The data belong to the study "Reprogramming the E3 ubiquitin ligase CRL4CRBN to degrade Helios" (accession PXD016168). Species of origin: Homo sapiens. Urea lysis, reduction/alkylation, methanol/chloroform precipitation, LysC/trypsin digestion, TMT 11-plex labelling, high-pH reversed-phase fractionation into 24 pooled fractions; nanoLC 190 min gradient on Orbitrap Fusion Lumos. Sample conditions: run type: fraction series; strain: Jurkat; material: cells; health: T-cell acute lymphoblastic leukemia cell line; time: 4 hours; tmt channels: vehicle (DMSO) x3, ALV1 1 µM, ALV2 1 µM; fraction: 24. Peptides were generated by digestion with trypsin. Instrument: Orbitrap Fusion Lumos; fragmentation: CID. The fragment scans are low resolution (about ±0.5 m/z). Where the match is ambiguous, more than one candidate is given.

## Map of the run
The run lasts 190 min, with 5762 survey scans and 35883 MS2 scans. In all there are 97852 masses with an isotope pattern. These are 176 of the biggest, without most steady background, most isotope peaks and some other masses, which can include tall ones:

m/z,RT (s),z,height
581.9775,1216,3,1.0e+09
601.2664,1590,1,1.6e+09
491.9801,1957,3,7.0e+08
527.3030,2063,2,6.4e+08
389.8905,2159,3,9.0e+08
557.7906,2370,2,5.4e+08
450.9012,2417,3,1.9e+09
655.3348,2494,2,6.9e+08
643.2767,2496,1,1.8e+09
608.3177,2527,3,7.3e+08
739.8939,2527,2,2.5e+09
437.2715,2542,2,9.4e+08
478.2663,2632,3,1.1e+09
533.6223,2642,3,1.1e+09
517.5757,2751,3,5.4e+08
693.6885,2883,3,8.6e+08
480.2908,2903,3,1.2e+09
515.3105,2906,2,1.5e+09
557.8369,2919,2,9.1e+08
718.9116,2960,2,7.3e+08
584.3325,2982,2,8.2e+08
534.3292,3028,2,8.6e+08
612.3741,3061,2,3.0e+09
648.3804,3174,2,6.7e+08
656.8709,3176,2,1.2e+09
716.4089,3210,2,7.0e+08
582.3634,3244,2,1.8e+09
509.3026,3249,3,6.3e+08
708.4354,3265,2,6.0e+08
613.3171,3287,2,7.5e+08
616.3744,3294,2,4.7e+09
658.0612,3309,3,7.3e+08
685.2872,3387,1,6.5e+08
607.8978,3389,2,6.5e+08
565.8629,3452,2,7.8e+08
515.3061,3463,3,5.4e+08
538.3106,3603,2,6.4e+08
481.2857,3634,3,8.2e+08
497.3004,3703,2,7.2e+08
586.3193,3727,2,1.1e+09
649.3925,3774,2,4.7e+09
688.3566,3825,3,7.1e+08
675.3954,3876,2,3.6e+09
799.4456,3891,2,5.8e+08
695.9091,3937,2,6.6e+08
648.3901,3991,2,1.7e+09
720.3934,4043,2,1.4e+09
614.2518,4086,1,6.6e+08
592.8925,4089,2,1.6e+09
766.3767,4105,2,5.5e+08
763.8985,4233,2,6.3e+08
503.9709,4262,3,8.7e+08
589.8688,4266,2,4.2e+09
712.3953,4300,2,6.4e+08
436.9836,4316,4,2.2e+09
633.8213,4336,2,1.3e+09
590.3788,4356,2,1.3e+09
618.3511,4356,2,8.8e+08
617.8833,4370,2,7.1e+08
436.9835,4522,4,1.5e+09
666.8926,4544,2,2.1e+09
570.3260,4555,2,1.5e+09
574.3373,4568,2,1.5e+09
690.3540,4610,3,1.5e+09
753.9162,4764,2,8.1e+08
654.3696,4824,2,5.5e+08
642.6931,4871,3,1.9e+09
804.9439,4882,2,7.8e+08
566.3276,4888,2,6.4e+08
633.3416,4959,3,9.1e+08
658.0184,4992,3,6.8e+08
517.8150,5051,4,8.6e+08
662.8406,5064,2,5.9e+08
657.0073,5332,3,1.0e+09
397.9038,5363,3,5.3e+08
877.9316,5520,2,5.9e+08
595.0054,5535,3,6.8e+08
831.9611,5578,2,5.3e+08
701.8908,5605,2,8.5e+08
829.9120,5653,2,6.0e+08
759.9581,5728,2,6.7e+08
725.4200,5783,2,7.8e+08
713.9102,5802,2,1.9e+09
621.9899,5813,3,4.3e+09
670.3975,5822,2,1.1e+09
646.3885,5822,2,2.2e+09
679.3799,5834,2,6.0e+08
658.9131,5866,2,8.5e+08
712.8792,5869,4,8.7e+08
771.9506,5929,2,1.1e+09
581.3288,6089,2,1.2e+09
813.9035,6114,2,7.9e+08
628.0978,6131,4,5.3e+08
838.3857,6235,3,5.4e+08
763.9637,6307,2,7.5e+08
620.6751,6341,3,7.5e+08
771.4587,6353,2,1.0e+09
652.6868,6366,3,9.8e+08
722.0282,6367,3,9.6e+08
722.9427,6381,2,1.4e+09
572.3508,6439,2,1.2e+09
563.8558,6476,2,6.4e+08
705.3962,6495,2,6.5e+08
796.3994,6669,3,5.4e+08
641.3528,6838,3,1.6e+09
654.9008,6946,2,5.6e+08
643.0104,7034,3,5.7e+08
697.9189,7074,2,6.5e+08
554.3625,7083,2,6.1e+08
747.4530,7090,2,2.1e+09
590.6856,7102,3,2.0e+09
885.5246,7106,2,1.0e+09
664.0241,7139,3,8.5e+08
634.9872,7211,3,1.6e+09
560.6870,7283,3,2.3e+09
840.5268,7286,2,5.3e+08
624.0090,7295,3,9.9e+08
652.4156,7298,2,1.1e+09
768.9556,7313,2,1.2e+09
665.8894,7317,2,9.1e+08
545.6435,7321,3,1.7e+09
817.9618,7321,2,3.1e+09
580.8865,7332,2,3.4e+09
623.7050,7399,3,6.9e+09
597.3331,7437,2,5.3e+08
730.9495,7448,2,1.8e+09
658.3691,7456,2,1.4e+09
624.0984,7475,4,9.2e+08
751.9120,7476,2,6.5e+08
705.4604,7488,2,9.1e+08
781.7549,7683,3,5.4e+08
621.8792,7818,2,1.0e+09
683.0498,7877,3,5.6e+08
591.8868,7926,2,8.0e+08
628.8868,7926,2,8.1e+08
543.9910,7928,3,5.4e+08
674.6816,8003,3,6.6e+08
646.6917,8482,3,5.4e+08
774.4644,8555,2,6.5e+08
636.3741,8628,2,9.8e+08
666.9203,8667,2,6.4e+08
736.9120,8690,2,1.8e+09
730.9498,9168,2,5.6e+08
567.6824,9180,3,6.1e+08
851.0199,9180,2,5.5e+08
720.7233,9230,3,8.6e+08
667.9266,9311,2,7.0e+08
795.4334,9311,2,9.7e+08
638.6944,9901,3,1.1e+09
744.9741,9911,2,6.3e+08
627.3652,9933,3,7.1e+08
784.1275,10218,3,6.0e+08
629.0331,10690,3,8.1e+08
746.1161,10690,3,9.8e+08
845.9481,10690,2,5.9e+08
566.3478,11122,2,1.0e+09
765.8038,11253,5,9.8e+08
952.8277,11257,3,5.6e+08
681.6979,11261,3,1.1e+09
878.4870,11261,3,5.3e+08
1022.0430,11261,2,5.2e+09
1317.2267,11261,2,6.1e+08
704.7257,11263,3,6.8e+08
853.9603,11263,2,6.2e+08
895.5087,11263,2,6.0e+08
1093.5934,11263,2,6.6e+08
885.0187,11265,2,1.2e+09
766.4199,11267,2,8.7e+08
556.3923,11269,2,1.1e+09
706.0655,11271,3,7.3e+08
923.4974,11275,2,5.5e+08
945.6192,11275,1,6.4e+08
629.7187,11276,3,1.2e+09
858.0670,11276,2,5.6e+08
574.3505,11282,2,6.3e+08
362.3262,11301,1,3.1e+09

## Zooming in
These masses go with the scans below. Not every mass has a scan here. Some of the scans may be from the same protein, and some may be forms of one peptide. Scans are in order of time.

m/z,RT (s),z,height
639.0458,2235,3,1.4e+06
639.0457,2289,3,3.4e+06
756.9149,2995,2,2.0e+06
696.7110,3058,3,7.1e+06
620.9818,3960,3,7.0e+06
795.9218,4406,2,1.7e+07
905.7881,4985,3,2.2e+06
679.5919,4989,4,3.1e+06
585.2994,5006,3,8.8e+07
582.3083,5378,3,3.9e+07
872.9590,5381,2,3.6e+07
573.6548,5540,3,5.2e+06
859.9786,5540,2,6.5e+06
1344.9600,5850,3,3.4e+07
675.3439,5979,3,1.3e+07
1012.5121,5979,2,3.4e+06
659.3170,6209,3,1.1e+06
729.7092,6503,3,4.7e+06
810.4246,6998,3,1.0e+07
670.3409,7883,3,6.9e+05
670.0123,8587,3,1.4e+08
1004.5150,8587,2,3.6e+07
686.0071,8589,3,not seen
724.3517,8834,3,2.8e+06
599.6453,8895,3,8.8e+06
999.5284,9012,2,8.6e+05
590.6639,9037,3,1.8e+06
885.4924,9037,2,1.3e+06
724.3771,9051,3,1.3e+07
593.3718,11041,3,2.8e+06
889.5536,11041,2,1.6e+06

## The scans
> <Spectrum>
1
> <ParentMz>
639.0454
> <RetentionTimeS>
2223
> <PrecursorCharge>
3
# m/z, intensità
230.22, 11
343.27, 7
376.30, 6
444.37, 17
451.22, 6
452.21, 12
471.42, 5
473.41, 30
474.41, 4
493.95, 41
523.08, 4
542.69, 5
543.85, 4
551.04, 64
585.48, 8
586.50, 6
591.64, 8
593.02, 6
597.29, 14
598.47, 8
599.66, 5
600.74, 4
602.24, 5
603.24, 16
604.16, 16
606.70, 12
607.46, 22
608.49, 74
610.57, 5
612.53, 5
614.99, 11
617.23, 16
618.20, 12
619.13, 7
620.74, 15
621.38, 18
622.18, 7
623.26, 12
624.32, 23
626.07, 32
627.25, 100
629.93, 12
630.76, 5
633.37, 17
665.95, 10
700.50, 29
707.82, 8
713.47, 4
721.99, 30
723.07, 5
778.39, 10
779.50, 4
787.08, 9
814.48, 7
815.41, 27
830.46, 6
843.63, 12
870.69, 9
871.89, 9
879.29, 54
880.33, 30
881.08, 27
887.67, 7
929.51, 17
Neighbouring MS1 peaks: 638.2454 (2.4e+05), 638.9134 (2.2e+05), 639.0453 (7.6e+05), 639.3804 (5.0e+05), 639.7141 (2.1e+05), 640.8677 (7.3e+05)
Marked peaks:
ion	m/z
y7 2+	608.49
y6 2+	551.04
y5 2+	493.95
y2	473.41
b9 2+	721.99
b4	700.50
b5	815.41
b6	929.51
prec-H2O 3+	633.37
y4 2+ or y8 3+	444.37
y8 2+	665.95
y4-NH3	870.69
y10 2+	787.08
b3	585.48
b1	343.27
y4	887.67
y1	376.30
b2	471.42
y2 isotope	474.41
Plausible peptides:
1. [TMT6plex]-IQNN[Deamidated]DNVGK[TMT6plex]PK[TMT6plex], 90%
Source protein: Serine/arginine-rich splicing factor 4 (SRSF4, Q08170)

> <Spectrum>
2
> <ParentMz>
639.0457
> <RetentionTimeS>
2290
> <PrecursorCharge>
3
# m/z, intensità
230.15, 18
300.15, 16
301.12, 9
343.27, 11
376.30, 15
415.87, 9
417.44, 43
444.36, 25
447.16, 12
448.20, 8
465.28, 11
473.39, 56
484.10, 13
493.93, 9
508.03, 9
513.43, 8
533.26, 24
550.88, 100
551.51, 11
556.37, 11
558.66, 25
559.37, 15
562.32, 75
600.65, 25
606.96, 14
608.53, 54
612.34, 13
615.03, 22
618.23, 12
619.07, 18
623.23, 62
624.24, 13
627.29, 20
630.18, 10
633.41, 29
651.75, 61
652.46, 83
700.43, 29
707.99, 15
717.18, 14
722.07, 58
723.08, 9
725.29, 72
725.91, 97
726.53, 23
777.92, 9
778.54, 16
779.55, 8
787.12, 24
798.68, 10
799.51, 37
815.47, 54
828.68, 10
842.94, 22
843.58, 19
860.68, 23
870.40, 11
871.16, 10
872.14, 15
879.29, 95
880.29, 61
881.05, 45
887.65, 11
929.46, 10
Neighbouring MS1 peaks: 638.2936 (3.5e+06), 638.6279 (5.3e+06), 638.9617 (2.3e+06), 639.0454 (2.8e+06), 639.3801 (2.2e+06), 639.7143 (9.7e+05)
Same precursor as scan 1. The peaks in common include that scan's b9 2+, y1, y2, y4, y5 2+, y6 2+, y7 2+ and y10 2+.
Marked peaks:
ion	m/z
y6 2+	550.88
b9 2+	722.07
y2	473.39
y7 2+	608.53
b5	815.47
b4	700.43
prec-H2O 3+	633.41
y10 2+	787.12
y1	376.30
b6 2+	465.28
y4	887.65
b1	343.27
b6	929.46
y5 2+	493.93
Plausible peptides:
1. [TMT6plex]-IQNN[Deamidated]DNVGK[TMT6plex]PK[TMT6plex], 80%
2. [TMT6plex]-IQN[Deamidated]NDNVGK[TMT6plex]PK[TMT6plex], 15%
Same sequence; the site is what is uncertain.
Source protein: Serine/arginine-rich splicing factor 4 (SRSF4, Q08170)

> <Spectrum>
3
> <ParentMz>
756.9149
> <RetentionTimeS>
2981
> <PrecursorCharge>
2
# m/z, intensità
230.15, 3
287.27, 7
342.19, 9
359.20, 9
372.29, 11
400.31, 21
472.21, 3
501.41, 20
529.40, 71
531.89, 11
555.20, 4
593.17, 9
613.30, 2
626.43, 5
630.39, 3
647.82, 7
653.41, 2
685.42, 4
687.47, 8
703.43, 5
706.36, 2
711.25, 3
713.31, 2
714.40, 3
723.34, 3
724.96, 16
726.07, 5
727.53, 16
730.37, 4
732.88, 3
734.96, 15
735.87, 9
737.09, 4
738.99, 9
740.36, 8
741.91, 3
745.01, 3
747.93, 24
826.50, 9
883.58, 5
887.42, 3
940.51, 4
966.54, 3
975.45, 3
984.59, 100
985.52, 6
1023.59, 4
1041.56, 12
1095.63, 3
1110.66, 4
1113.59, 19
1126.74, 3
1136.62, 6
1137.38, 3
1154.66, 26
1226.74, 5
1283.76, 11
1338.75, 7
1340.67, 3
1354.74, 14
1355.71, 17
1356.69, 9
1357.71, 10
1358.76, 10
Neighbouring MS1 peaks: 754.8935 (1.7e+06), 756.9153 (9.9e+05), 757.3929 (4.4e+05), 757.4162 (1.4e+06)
Marked peaks:
ion	m/z
y10	984.59
b3	529.40
b10	1154.66
prec-H2O 2+	747.93
b2	400.31
a3	501.41
y11	1113.59
a5	727.53
b9	1041.56
a2	372.29
b6	826.50
y3	359.20
y3-NH3	342.19
y8-H2O	740.36
y7	687.47
b1	287.27
b12	1338.75
y10 isotope	985.52
b10-H2O	1136.62
b4	626.43
b7	883.58
y12	1226.74
b9-H2O	1023.59
b8	940.51
y6	630.39
a10	1126.74
y9	887.42
y11-H2O	1095.63
y10-H2O	966.54
y4	472.21
y6-NH3	613.30
Plausible peptides:
1. [TMT6plex]-GLEPEAGGTLPSR, 99%
Source protein: Histone deacetylase 7 (HDAC7, Q8WUI4)

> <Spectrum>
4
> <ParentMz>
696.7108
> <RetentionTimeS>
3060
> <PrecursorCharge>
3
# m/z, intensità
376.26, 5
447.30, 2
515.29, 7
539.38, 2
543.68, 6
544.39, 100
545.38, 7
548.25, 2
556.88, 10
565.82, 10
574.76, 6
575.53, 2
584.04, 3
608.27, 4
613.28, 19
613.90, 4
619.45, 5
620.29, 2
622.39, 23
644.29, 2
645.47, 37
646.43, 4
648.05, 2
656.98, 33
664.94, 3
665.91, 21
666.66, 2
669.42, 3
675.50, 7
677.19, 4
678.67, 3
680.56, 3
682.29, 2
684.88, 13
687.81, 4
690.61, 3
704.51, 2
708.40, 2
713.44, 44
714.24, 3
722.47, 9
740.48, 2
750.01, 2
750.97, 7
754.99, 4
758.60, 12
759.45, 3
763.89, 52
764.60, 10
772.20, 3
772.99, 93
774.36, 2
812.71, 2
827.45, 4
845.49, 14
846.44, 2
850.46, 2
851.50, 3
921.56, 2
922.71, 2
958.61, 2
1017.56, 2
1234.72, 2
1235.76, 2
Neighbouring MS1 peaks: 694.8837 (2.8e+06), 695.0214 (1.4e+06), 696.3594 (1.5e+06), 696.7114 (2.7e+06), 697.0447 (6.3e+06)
Marked peaks:
ion	m/z
y3	544.39
b12 2+	772.99
b12-H2O 2+	763.89
b11-H2O 2+	713.44
y4	645.47
b10-H2O 2+	656.98
b9 2+	622.39
b10 2+	665.91
b9-H2O 2+	613.28
y6	845.49
y5	758.60
b8 2+	565.82
b12-NH3 2+	764.60
b8-H2O 2+	556.88
b11 2+	722.47
y3 isotope	545.38
b7 2+	515.29
y1	376.26
y4 isotope	646.43
y5 isotope	759.45
y2	447.30
b3	548.25
y5-H2O	740.48
y6 isotope	846.44
y7	958.61
Plausible peptides:
1. [TMT6plex]-SC[Carbamidomethyl]AHSEQTLSLTPAK[TMT6plex], 99%
Source protein: Probable E3 ubiquitin-protein ligase HECTD4 (HECTD4, Q9Y4D8)

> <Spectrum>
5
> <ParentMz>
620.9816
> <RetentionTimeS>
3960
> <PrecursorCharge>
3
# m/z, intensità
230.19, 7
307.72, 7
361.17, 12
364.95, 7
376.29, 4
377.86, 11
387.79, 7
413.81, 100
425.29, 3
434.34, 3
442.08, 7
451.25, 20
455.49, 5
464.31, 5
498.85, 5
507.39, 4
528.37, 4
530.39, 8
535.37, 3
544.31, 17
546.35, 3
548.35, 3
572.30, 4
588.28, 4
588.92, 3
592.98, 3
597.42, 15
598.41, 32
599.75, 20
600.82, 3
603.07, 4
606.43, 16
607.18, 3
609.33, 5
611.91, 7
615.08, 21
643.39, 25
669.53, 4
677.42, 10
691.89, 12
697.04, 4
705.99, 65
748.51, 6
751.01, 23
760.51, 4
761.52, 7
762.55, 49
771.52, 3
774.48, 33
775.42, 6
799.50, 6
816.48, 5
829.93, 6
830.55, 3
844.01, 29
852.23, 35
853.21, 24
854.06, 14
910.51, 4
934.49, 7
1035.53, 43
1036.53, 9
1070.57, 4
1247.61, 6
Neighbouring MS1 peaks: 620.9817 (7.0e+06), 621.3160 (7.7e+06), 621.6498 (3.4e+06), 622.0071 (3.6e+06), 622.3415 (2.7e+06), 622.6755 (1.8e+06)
Marked peaks:
ion	m/z
b5 2+	413.81
b10 2+	705.99
b11 2+	762.55
y8	1035.53
y6	774.48
b12 2+	844.01
y12 2+	751.01
prec-H2O 3+	615.08
y3	451.25
b7 2+	544.31
b3-NH3	597.42
b1	361.17
y5	677.42
y8 isotope	1036.53
b3 2+	307.72
y6 2+	387.79
y7	934.49
y6 isotope	775.42
y10	1247.61
b6 2+	464.31
b6-NH3	910.51
b7-NH3	1070.57
b8 2+	592.98
y3-NH3	434.34
Plausible peptides:
1. [TMT6plex]-MPRPDTC[Carbamidomethyl]PPELYR, 99%
Source protein: Tyrosine-protein kinase Blk (BLK, P51451)

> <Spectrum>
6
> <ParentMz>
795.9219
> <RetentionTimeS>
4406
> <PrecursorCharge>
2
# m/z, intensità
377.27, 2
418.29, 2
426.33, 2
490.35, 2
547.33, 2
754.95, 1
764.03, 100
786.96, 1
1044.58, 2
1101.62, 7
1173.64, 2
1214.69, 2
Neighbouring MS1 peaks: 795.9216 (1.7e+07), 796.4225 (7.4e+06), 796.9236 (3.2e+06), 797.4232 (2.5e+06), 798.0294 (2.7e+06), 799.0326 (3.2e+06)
Marked peaks:
ion	m/z
y11	1101.62
y12	1214.69
y4	418.29
b9	1173.64
b1	377.27
b2	490.35
y5	547.33
b8	1044.58
Plausible peptides:
1. [TMT6plex]-M[Oxidation]LPTLGGEEGVSR, 90%
Source protein: General transcription factor 3C polypeptide 5 (GTF3C5, Q9Y5Q8)

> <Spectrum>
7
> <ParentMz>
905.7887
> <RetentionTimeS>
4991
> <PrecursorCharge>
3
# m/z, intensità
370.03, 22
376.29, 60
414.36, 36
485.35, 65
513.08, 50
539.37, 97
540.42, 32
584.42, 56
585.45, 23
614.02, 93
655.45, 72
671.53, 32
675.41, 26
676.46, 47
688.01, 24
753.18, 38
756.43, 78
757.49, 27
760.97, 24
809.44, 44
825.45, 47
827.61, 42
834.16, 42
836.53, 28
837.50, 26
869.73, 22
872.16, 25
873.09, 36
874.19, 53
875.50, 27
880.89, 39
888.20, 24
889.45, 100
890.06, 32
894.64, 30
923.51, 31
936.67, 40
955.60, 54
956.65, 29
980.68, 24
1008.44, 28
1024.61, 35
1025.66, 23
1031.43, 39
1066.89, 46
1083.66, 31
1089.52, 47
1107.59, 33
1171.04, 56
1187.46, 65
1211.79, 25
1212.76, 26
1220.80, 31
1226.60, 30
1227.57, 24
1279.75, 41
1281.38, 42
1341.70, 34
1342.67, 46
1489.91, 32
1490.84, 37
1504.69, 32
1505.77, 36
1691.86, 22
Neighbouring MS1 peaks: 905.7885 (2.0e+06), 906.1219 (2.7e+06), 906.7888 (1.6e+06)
Marked peaks:
ion	m/z
y2	539.37
y8 2+	614.02
b6	756.43
b5	655.45
b3	485.35
y19 2+	1187.46
y1	376.29
b4	584.42
b19 2+	1171.04
b8	955.60
y3	676.46
y16 2+	1066.89
b7	827.61
y15 2+	1031.43
y12 2+	880.89
y10 2+	753.18
b12 isotope	1490.84
b2	414.36
y10 isotope	1505.77
y6	1024.61
y9	1341.70
y2 isotope	540.42
b12	1489.91
y10	1504.69
y9 2+	671.53
b9	1083.66
y5	923.51
y8	1226.60
b8 isotope	956.65
y4	836.53
b6 isotope	757.49
y12-H2O 2+	872.16
b10	1211.79
y8 isotope	1227.57
b15-H2O 2+	888.20
b11 2+ or y15 3+	688.01
y14 2+	980.68
y6 isotope	1025.66
b4 isotope	585.45
b14	1691.86
Plausible peptides:
1. [TMT6plex]-IAAVATAQQQYDSDTSC[Carbamidomethyl]HYK[TMT6plex], 99%
Source protein: Probable E3 ubiquitin-protein ligase HECTD4 (HECTD4, Q9Y4D8)

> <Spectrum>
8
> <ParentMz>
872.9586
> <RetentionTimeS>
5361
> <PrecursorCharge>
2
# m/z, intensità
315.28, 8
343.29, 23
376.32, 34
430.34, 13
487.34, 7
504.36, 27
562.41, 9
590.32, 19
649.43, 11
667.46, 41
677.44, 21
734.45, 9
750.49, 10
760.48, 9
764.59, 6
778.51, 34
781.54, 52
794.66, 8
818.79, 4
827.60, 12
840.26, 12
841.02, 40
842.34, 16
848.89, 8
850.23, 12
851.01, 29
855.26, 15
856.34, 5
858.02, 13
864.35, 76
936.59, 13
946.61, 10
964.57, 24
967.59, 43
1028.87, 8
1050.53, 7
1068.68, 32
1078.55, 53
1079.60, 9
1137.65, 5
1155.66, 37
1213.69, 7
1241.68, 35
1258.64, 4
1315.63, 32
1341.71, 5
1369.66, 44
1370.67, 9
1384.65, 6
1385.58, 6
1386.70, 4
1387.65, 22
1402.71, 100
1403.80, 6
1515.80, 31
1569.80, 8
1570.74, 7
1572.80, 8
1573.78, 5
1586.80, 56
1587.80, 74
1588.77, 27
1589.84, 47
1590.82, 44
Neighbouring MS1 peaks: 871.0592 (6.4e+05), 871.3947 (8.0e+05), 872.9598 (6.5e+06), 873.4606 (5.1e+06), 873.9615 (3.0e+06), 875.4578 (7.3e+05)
Marked peaks:
ion	m/z
y9	1402.71
prec-H2O 2+	864.35
b7	1078.55
y4	781.54
b9	1369.66
y5	967.59
y3	667.46
y7	1155.66
b8	1241.68
b5	778.51
y1	376.32
y6	1068.68
y8	1315.63
y2	504.36
b6	964.57
b1	343.29
b4	677.44
b3	590.32
a6	936.59
b2	430.34
a4 or y3-H2O	649.43
b6-H2O	946.61
a5	750.49
b9 isotope	1370.67
a3	562.41
b7 isotope	1079.60
b5-H2O	760.48
a1	315.28
a8	1213.69
y2-NH3	487.34
y9 isotope	1403.80
y9-H2O	1384.65
y4-NH3	764.59
y9-H2O isotope	1385.58
a9	1341.71
y7-H2O	1137.65
Plausible peptides:
1. [TMT6plex]-LSC[Carbamidomethyl]STWNYQK[TMT6plex], 99%
Source protein: WD repeat-containing protein 36 (WDR36, Q8NI36)

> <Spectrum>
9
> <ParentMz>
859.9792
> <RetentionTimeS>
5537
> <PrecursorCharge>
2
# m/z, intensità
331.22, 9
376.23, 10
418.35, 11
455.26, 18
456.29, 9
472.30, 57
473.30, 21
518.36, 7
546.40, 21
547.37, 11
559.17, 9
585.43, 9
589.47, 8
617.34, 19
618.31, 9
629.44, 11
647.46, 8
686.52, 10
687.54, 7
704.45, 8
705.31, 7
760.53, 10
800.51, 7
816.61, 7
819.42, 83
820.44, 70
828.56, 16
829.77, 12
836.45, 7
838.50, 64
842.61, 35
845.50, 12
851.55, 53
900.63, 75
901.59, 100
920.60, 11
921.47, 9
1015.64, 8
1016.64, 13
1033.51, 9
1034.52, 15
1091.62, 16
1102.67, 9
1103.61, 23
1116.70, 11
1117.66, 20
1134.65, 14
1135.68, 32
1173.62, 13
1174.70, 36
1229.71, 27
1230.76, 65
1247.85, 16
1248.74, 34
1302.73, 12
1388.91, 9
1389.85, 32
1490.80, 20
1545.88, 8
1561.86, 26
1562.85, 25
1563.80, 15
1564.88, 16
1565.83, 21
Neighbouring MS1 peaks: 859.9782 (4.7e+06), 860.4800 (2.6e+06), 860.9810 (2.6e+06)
Marked peaks:
ion	m/z
b6	819.42
y8	900.63
y4	472.30
b10-H2O	1229.71
y4 isotope	473.30
b3	546.40
b9-NH3	1117.66
b4	617.34
y4-NH3	455.26
b9	1134.65
y11	1173.62
b2	418.35
b7	920.60
y6	686.52
y10	1102.67
b1	331.22
b8	1033.51
y5	585.43
b4 isotope	618.31
b5	704.45
a4	589.47
a3	518.36
Plausible peptides:
1. [TMT6plex]-TSQASDTLTIPLSR, 99%
Source protein: Probable E3 ubiquitin-protein ligase HECTD4 (HECTD4, Q9Y4D8)

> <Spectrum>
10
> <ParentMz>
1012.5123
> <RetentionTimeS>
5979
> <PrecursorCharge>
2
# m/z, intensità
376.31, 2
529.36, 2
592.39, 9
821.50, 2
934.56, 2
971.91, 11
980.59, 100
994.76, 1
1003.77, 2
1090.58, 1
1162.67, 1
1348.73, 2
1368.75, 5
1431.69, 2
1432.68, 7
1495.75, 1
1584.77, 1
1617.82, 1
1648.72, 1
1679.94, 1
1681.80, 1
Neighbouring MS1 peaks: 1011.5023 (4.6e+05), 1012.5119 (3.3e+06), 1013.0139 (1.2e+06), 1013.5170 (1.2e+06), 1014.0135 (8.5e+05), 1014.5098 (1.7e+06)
Marked peaks:
ion	m/z
y3	592.39
b10	1432.68
y5	821.50
b3	529.36
y1	376.31
b7	1090.58
b12	1648.72
Plausible peptides:
1. [TMT6plex]-LGEM[Oxidation]WNNLNDSEK[TMT6plex], 99%
Source protein: High mobility group protein B3 (HMGB3, O15347)

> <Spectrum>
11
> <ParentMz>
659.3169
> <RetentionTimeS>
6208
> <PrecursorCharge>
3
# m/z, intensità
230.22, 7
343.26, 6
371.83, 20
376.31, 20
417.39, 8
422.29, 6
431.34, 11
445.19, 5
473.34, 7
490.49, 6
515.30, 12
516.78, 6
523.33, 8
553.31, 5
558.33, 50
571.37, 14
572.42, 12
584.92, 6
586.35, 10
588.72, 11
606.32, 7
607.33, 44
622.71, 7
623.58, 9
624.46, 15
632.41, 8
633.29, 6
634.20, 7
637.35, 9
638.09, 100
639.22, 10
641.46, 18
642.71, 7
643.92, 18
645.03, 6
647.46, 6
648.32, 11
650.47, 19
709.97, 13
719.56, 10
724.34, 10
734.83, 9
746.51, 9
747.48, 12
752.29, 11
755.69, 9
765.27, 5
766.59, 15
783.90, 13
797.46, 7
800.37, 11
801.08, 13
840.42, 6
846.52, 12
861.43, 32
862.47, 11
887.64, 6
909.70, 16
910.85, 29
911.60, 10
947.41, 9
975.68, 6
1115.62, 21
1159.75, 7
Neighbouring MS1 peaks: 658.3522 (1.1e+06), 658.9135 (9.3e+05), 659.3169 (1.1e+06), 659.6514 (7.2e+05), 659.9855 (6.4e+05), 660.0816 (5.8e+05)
Marked peaks:
ion	m/z
y4	558.33
b5	861.43
b13 2+	910.85
y9	1115.62
b11 2+	766.59
b10 2+	709.97
b7 2+	515.30
b12 2+	846.52
b5 2+	431.34
y6	800.37
b5 isotope	862.47
b8 2+	588.72
b4	724.34
y7	947.41
b3	637.35
b1	343.26
b2	490.49
y3	445.19
Plausible peptides:
1. [TMT6plex]-LM[Oxidation]FSHPAFNQLC[Carbamidomethyl]EH, 99%
Source protein: FAST kinase domain-containing protein 2, mitochondrial (FASTKD2, Q9NYY8)

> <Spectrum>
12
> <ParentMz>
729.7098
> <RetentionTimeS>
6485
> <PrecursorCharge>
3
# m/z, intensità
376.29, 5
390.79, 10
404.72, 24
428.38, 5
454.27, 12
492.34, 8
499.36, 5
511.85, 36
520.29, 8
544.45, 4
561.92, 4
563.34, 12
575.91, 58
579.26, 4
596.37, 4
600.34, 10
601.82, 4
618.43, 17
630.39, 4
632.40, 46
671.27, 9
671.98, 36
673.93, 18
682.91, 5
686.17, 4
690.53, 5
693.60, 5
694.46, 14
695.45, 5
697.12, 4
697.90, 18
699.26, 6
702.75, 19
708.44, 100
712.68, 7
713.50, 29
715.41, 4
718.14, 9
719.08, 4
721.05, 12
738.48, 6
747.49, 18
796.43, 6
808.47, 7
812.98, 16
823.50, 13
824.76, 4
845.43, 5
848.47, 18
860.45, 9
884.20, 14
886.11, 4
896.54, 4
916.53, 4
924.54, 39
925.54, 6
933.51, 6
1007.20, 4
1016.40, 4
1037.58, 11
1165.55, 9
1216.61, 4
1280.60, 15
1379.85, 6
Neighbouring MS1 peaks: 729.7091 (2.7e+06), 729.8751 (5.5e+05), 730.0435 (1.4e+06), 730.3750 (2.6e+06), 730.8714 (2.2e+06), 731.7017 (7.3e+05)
Marked peaks:
ion	m/z
b8 2+	575.91
b9 2+	632.40
y8	924.54
b7 2+	511.85
b5 2+	404.72
b13 2+	848.47
b11 2+	747.49
b10-H2O 2+	673.93
b12 2+	812.98
y11	1280.60
y6	694.46
b14 2+	884.20
y7	823.50
y5	563.34
y9	1037.58
b3	600.34
b4	671.27
y10	1165.55
y4	492.34
b5	808.47
b15 2+	933.51
y8 isotope	925.54
y12	1379.85
y6 isotope	695.45
b10 2+	682.91
y12 2+	690.53
b16 2+	1007.20
Plausible peptides:
1. [TMT6plex]-ELQAHVDQITEMAAVM[Oxidation]R, 99%
Source protein: FGFR1 oncogene partner 2 (FGFR1OP2, Q9NVK5)

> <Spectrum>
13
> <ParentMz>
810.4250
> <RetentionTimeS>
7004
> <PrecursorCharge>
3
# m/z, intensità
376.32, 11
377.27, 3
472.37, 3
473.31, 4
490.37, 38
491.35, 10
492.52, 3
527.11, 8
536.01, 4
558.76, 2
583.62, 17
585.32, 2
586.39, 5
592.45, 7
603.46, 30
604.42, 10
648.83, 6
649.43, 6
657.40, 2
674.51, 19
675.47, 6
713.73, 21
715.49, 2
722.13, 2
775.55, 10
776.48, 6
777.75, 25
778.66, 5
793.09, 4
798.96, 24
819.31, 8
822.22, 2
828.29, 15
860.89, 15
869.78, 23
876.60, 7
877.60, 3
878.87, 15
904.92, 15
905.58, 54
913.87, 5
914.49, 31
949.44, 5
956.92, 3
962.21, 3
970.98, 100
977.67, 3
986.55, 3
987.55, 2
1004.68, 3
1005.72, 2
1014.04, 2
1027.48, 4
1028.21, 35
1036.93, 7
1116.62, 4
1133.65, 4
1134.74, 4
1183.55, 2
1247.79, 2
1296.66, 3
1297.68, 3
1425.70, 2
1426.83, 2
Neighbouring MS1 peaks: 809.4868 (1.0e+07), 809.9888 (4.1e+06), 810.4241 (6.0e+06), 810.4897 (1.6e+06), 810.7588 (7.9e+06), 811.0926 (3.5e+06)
Marked peaks:
ion	m/z
y2	490.37
y3	603.46
b12 2+	777.75
b14-H2O 2+ or b14-NH3 2+	869.78
b11 2+	713.73
y4	674.51
b9-H2O 2+	583.62
b13 2+	828.29
b14 2+	878.87
b15-H2O 2+	904.92
y1	376.32
y5	775.55
y3 isotope	604.42
y2 isotope	491.35
b13-H2O 2+ or b13-NH3 2+	819.31
y6	876.60
b9 2+	592.45
b10 2+	648.83
y4 isotope	675.47
y5 isotope	776.48
y3-NH3	586.39
y8	1133.65
y2-NH3	473.31
y8-NH3	1116.62
b17 2+	1027.48
y7	1004.68
y6 isotope	877.60
b10	1296.66
y1 isotope	377.27
y7-H2O	986.55
y2-H2O	472.37
y7 isotope	1005.72
b9	1183.55
b11 isotope	1426.83
b11	1425.70
Plausible peptides:
1. [TMT6plex]-DHDDAAESLIEQTTALNK[TMT6plex], 99%
Source protein: FGFR1 oncogene partner 2 (FGFR1OP2, Q9NVK5)

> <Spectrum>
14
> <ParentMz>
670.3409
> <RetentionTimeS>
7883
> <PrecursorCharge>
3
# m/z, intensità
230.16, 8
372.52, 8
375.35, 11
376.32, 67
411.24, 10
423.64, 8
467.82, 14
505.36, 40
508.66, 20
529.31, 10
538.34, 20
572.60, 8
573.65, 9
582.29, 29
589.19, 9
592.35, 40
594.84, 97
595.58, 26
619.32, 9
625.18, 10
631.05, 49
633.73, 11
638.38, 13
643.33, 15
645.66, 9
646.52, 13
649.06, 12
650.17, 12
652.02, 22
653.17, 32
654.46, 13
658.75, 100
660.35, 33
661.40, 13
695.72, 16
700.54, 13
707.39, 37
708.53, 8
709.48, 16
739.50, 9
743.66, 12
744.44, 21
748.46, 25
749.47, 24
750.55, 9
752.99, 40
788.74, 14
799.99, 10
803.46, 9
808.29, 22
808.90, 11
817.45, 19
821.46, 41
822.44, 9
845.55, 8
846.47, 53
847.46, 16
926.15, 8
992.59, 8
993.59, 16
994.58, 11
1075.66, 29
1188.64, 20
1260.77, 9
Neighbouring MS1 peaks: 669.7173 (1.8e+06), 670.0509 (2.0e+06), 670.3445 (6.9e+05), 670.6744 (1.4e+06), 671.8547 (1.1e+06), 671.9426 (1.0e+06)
Marked peaks:
ion	m/z
b8 2+	594.84
y1	376.32
b5	846.47
y5	821.46
y3	592.35
y2	505.36
b11 2+	752.99
y4	707.39
b4	660.35
b7	1075.66
y8 2+	582.29
b9 2+	652.02
b8	1188.64
b7 2+	538.34
b12 2+	817.45
b10 2+	709.48
b5 isotope	847.46
y6 2+	467.82
b10-H2O 2+	700.54
b4 isotope	661.40
y5 2+	411.24
b3	529.31
y5-H2O	803.46
y5 isotope	822.44
y4 isotope	708.53
Plausible peptides:
1. [TMT6plex]-LGEMWNN[Deamidated]LNDSEK[TMT6plex], 50%
2. [TMT6plex]-LGEMWN[Deamidated]NLNDSEK[TMT6plex], 50%
Same sequence; the site is what is uncertain.
Source protein: High mobility group protein B3 (HMGB3, O15347)

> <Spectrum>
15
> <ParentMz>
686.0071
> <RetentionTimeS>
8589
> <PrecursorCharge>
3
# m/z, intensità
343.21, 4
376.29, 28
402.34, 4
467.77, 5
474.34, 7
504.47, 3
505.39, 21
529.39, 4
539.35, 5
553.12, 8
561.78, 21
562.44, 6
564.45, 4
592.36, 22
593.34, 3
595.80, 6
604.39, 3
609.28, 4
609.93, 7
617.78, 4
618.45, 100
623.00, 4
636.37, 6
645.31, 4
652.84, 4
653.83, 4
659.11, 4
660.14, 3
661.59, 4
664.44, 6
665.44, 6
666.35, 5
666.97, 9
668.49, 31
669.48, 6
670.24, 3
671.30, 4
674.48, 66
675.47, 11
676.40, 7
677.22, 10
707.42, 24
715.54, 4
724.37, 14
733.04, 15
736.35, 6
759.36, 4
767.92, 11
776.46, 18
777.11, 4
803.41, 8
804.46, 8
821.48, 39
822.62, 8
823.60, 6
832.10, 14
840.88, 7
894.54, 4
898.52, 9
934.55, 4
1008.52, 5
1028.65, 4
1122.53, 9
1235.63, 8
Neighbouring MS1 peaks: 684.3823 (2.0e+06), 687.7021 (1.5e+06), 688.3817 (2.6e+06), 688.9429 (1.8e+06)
Relative to scan 10, the neutral mass is about 31.99 Da heavier. The peaks in common include that scan's b3, y1, y3 and y5. Shifted by that mass: scan 10's b7 to 1122.53.
Marked peaks:
ion	m/z
b8 2+	618.45
y5	821.48
y1	376.29
y4	707.42
y3	592.36
y2	505.39
b7 2+	561.78
b11 2+	776.46
b10 2+	733.04
b12-H2O 2+	832.10
b7	1122.53
y5 isotope	822.62
y5-H2O	803.41
b8	1235.63
b12 2+	840.88
b6	1008.52
y6 2+	467.77
b5	894.54
y6	934.55
b1	343.21
b3	529.39
y3 isotope	593.34
Plausible peptides:
1. [TMT6plex]-LGEM[Oxidation]W[Dioxidation]NNLNDSEK[TMT6plex], 90%
Source protein: High mobility group protein B3 (HMGB3, O15347)

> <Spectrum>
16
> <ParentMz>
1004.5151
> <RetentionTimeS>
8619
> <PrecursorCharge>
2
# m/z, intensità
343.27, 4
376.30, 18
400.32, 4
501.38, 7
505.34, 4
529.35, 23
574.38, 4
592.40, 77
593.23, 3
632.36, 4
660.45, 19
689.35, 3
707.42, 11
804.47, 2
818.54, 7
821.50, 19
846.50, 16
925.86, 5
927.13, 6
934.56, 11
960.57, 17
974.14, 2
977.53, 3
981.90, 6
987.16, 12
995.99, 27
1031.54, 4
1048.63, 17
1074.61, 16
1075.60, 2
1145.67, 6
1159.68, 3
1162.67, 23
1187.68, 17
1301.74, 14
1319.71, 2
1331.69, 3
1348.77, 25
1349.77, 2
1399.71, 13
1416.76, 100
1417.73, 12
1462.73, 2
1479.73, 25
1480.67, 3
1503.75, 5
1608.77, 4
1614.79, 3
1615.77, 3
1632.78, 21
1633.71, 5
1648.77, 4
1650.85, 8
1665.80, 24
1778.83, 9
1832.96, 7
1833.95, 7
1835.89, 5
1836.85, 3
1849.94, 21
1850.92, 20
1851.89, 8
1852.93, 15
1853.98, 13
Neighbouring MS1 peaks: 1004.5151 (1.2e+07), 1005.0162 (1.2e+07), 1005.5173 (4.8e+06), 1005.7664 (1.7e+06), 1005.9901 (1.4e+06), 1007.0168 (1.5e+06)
Relative to scan 10, this peptide measures about 15.99 Da lighter. The peaks in common include that scan's b3, y1, y3 and y5. Moved by the same mass: scan 10's b7 to 1074.61, b10 to 1416.76, b12 to 1632.78.
Marked peaks:
ion	m/z
b10	1416.76
y3	592.40
y9	1348.77
y10	1479.73
y12	1665.80
y8	1162.67
b3	529.35
b12	1632.78
y5	821.50
b4	660.45
y1	376.30
y7	1048.63
b8	1187.68
b6	960.57
b7	1074.61
b5	846.50
b9	1301.74
b10-NH3	1399.71
b10 isotope	1417.73
y6	934.56
y4	707.42
a5	818.54
a3	501.38
y8-NH3	1145.67
b11	1503.75
b12 isotope	1633.71
b1	343.27
y2	505.34
y12-NH3	1648.77
b2	400.32
y11	1608.77
y7-NH3	1031.54
a4	632.36
y3-H2O	574.38
y9-NH3	1331.69
b12-NH3	1615.77
a8	1159.68
y10 isotope	1480.67
y4-H2O	689.35
y3 isotope	593.23
b12-H2O	1614.79
b7 isotope	1075.60
y5-NH3	804.47
y9 isotope	1349.77
y10-NH3	1462.73
Plausible peptides:
1. [TMT6plex]-LGEMWNNLNDSEK[TMT6plex], 99%
Source protein: High mobility group protein B3 (HMGB3, O15347)

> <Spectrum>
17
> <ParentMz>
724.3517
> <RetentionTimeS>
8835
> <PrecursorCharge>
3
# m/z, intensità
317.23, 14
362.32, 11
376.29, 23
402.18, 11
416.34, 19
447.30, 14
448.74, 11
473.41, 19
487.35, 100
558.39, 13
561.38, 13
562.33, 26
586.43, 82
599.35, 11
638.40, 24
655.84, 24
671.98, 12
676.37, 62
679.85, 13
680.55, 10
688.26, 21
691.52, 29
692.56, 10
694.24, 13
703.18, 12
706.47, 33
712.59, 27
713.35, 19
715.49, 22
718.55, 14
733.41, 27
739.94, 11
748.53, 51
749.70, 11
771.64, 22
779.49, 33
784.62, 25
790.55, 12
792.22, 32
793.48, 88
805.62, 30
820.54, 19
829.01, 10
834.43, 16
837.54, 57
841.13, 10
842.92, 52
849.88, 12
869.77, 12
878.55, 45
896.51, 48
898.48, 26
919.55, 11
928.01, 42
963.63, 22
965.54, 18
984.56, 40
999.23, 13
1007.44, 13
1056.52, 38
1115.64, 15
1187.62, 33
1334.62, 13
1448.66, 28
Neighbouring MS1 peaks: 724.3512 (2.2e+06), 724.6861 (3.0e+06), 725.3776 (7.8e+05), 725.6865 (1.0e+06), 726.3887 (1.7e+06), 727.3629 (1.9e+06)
Marked peaks:
ion	m/z
y5	487.35
b11 2+	793.48
y6	586.43
b4	676.37
y8	837.54
b12 2+	842.92
y13 2+	748.53
b6	896.51
b13 2+	878.55
y16 2+ or b14 2+	928.01
y9	984.56
b7	1056.52
b8	1187.62
y7-NH3	706.47
y14 2+	805.62
b10	1448.66
b5	733.41
b11-H2O 2+	784.62
y11 2+	638.40
b5-H2O	715.49
b15 2+	963.63
y4	416.34
y10	1115.64
prec-H2O 3+	718.55
y3 or b1	317.23
b3	561.38
y10 2+	558.39
b16 2+	999.23
b9	1334.62
y7 2+	362.32
Plausible peptides:
1. [TMT6plex]-SLMDGYC[Carbamidomethyl]MFNHVAVAAR, 99%
Source protein: Protein deacetylase HDAC6 (HDAC6, Q9UBN7)

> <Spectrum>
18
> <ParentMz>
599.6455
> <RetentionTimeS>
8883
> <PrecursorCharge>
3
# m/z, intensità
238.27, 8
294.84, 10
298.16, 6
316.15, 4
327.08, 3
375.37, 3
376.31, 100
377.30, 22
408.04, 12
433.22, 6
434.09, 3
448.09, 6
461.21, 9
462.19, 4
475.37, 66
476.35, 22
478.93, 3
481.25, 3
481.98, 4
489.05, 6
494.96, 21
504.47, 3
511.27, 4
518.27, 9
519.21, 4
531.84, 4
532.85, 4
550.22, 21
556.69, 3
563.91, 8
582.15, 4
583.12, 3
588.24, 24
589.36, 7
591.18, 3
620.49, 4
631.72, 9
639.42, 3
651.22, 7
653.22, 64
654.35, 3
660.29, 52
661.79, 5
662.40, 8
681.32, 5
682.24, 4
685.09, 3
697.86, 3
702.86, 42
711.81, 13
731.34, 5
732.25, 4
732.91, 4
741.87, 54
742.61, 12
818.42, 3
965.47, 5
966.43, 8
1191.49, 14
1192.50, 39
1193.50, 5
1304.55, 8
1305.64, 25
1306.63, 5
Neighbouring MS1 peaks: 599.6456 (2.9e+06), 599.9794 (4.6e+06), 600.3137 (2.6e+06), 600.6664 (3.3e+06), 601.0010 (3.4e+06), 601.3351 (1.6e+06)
Marked peaks:
ion	m/z
y1	376.31
y2	475.37
y10 2+	741.87
y9 2+	660.29
y3	588.24
y1 isotope	377.30
y2 isotope	476.35
y7 2+	550.22
y10 3+	494.96
b9-H2O	1191.49
b11 2+	711.81
y5 2+	408.04
y3 2+	294.84
b3-H2O	461.21
b4-H2O	518.27
y8 2+	631.72
b10-H2O	1304.55
y2 2+	238.27
y3 isotope	589.36
b2-H2O	298.16
b7-H2O	965.47
b5-H2O	681.32
b10 2+	661.79
b2	316.15
b4-H2O isotope	519.21
b3-H2O isotope	462.19
y6 2+	481.25
b6-H2O	818.42
Plausible peptides:
1. EWYGYHFPELVK[TMT6plex], 99%
Source protein: Nucleolar protein 56 (NOP56, O00567)

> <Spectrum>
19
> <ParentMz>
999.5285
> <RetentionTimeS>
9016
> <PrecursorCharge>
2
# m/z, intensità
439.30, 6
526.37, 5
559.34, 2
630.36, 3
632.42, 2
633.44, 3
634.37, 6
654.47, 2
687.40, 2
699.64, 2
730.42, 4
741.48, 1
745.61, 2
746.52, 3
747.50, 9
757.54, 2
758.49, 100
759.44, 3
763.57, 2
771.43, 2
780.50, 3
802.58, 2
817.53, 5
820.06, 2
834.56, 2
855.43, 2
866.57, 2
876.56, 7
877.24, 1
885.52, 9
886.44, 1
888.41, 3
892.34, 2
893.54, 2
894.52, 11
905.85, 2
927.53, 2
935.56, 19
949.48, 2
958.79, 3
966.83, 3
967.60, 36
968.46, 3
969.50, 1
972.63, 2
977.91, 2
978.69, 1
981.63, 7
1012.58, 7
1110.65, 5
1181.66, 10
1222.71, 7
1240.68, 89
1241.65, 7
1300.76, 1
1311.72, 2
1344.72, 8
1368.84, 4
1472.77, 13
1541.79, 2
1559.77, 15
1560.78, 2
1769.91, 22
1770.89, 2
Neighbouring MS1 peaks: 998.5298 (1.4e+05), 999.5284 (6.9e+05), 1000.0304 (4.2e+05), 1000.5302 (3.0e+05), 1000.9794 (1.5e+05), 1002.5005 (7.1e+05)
Marked peaks:
ion	m/z
b6	758.49
y12	1240.68
b16	1769.91
b8-NH3	935.56
b14	1559.77
b13	1472.77
b11	1181.66
b12	1344.72
y12 isotope	1241.65
a9	981.63
y12-H2O	1222.71
y4	439.30
y5	526.37
y7	817.53
b10	1110.65
a6	730.42
y14	1368.84
b6 isotope	759.44
b4	630.36
y8	888.41
y6	654.47
b5	687.40
y13	1311.72
b14-H2O	1541.79
b16 isotope	1770.89
b3	559.34
b14 isotope	1560.78
Plausible peptides:
1. [TMT6plex]-NTNAGAPPGTAYQSPLPL, 99%
Source protein: 2-oxoglutarate dehydrogenase complex component E1 (OGDH, Q02218)

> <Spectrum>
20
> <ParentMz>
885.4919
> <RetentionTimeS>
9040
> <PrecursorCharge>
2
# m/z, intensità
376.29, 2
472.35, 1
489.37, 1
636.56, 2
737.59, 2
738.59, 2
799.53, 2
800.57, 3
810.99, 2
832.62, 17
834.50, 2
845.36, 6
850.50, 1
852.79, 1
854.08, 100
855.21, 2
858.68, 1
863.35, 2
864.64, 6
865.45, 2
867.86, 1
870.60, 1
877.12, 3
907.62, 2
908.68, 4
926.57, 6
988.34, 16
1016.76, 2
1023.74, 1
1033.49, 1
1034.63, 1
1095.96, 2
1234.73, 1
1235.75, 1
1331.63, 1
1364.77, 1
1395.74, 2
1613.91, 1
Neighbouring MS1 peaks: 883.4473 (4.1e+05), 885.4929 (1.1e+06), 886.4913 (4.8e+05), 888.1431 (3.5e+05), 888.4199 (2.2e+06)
Marked peaks:
ion	m/z
b5-H2O	845.36
y1	376.29
b5	863.35
y4	737.59
y6	907.62
y2	489.37
Plausible peptides:
1. [TMT6plex]-LEM[Oxidation]EDAVTFLK[TMT6plex], 90%
Source protein: FAST kinase domain-containing protein 2, mitochondrial (FASTKD2, Q9NYY8)

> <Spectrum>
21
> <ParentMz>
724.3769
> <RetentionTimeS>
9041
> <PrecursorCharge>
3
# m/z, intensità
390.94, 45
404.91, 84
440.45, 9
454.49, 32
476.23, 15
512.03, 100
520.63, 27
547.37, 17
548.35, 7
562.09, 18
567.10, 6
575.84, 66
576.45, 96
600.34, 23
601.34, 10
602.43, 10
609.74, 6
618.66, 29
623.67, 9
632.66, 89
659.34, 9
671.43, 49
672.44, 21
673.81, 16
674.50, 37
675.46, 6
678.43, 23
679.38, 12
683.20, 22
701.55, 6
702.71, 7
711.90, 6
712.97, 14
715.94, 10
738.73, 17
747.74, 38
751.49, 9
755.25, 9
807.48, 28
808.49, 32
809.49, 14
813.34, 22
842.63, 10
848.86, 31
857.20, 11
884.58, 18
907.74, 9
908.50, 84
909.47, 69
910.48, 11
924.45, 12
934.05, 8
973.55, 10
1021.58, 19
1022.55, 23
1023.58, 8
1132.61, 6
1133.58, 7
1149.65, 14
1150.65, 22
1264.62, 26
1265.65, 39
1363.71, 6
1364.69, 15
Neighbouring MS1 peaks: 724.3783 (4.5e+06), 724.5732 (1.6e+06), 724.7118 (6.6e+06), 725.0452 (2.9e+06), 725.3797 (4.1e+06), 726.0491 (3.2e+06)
Compared with scan 12, this peptide measures about 16.00 Da lighter. The peaks in common include that scan's b4, b5, b5 2+, b7 2+, b10 2+, b11 2+, b12 2+ and b13 2+. Moved by the same mass: scan 12's y4 to 476.23, y5 to 547.37, y6 to 678.43, y7 to 807.48, y8 to 908.50.
Marked peaks:
ion	m/z
b7 2+	512.03
b9 2+ or y11 2+	632.66
b5 2+	404.91
y8	908.50
b4	671.43
b11 2+	747.74
b5	808.49
b6 2+ or y8 2+	454.49
b13 2+	848.86
y7	807.48
y11	1264.62
b7	1022.55
y6	678.43
b3	600.34
b8	1150.65
b10 2+	683.20
b12 2+	813.34
b4 isotope	672.44
y9	1021.58
y5	547.37
y4	476.23
b10	1364.69
b5 isotope	809.49
y10	1149.65
y6 isotope	679.38
b3 isotope	601.34
b7 isotope	1023.58
b8-NH3	1133.58
y5 isotope	548.35
y12	1363.71
Plausible peptides:
1. [TMT6plex]-ELQAHVDQITEMAAVMR, 99%
Source protein: FGFR1 oncogene partner 2 (FGFR1OP2, Q9NVK5)

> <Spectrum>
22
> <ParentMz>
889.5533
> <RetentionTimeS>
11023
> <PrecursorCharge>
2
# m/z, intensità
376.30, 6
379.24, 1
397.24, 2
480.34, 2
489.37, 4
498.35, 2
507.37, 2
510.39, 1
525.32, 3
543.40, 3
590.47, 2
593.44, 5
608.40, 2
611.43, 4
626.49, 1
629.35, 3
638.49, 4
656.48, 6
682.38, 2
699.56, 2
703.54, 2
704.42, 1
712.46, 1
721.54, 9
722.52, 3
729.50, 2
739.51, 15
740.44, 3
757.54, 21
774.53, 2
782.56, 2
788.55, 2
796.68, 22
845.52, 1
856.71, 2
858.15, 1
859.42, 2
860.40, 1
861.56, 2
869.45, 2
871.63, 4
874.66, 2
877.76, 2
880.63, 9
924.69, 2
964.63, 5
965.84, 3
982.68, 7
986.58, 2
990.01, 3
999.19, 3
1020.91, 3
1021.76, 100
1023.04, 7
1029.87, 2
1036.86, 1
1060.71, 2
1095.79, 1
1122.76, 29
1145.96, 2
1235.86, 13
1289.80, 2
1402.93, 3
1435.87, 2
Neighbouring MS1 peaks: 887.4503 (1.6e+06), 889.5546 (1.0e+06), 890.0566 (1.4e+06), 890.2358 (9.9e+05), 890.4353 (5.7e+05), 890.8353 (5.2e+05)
Marked peaks:
ion	m/z
y7	1021.76
y8	1122.76
y5	796.68
b7	757.54
b7-H2O	739.51
y9	1235.86
prec-H2O 2+	880.63
b9	982.68
y1	376.30
b6	656.48
b9-H2O	964.63
b6-H2O	638.49
y2	489.37
b13	1402.93
b5	543.40
b5-H2O	525.32
y6	924.69
Plausible peptides:
1. TLQSLLTPQPPLLK[TMT6plex], 99%
Source protein: Nuclear pore complex protein Nup205 (NUP205, Q92621)

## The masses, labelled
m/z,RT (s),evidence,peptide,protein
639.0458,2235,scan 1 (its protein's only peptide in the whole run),[TMT6plex]-IQNN[Deamidated]DNVGK[TMT6plex]PK[TMT6plex],SRSF4 (rests on one peptide)
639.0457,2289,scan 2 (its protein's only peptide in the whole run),[TMT6plex]-IQNN[Deamidated]DNVGK[TMT6plex]PK[TMT6plex] (site uncertain),SRSF4 (rests on one peptide)
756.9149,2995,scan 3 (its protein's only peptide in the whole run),[TMT6plex]-GLEPEAGGTLPSR,HDAC7 (rests on one peptide)
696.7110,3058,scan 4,[TMT6plex]-SC[Carbamidomethyl]AHSEQTLSLTPAK[TMT6plex],HECTD4
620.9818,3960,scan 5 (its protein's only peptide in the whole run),[TMT6plex]-MPRPDTC[Carbamidomethyl]PPELYR,BLK (rests on one peptide)
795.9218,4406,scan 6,[TMT6plex]-M[Oxidation]LPTLGGEEGVSR,GTF3C5
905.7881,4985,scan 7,[TMT6plex]-IAAVATAQQQYDSDTSC[Carbamidomethyl]HYK[TMT6plex],HECTD4
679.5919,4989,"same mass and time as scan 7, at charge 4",[TMT6plex]-IAAVATAQQQYDSDTSC[Carbamidomethyl]HYK[TMT6plex],HECTD4
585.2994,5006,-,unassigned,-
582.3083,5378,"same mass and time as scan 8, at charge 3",[TMT6plex]-LSC[Carbamidomethyl]STWNYQK[TMT6plex],WDR36
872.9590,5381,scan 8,[TMT6plex]-LSC[Carbamidomethyl]STWNYQK[TMT6plex],WDR36
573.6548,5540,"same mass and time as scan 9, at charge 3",[TMT6plex]-TSQASDTLTIPLSR,HECTD4
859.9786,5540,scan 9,[TMT6plex]-TSQASDTLTIPLSR,HECTD4
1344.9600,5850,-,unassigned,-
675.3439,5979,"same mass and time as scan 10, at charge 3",[TMT6plex]-LGEM[Oxidation]WNNLNDSEK[TMT6plex],HMGB3
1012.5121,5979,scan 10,[TMT6plex]-LGEM[Oxidation]WNNLNDSEK[TMT6plex],HMGB3
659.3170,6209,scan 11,[TMT6plex]-LM[Oxidation]FSHPAFNQLC[Carbamidomethyl]EH,FASTKD2
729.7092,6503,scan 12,[TMT6plex]-ELQAHVDQITEMAAVM[Oxidation]R,FGFR1OP2
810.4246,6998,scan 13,[TMT6plex]-DHDDAAESLIEQTTALNK[TMT6plex],FGFR1OP2
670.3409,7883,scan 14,[TMT6plex]-LGEMWNN[Deamidated]LNDSEK[TMT6plex] (site uncertain),HMGB3
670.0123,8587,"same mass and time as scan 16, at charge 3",[TMT6plex]-LGEMWNNLNDSEK[TMT6plex],HMGB3
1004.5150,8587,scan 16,[TMT6plex]-LGEMWNNLNDSEK[TMT6plex],HMGB3
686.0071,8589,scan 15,[TMT6plex]-LGEM[Oxidation]W[Dioxidation]NNLNDSEK[TMT6plex],HMGB3
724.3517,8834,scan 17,[TMT6plex]-SLMDGYC[Carbamidomethyl]MFNHVAVAAR,HDAC6
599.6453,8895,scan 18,EWYGYHFPELVK[TMT6plex],NOP56
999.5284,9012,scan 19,[TMT6plex]-NTNAGAPPGTAYQSPLPL,OGDH
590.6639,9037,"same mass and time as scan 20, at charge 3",[TMT6plex]-LEM[Oxidation]EDAVTFLK[TMT6plex],FASTKD2
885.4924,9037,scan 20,[TMT6plex]-LEM[Oxidation]EDAVTFLK[TMT6plex],FASTKD2
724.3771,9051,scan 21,[TMT6plex]-ELQAHVDQITEMAAVMR,FGFR1OP2
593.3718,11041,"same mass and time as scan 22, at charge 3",TLQSLLTPQPPLLK[TMT6plex],NUP205
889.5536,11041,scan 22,TLQSLLTPQPPLLK[TMT6plex],NUP205

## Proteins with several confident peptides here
- Scans 4, 7 and 9: 3 peptides of Probable E3 ubiquitin-protein ligase HECTD4 (HECTD4, Q9Y4D8). These scans cover residues 1786-1799, 2192-2211 and 3258-3272 of its 3996 residues.
- Scans 11 and 20: 2 peptides of FAST kinase domain-containing protein 2, mitochondrial (FASTKD2, Q9NYY8). These scans cover residues 206-219 and 680-690 of its 710 residues.
- Scans 12, 13 and 21: 2 peptides of FGFR1 oncogene partner 2 (FGFR1OP2, Q9NVK5). These scans cover residues 21-38 and 171-187 of its 253 residues.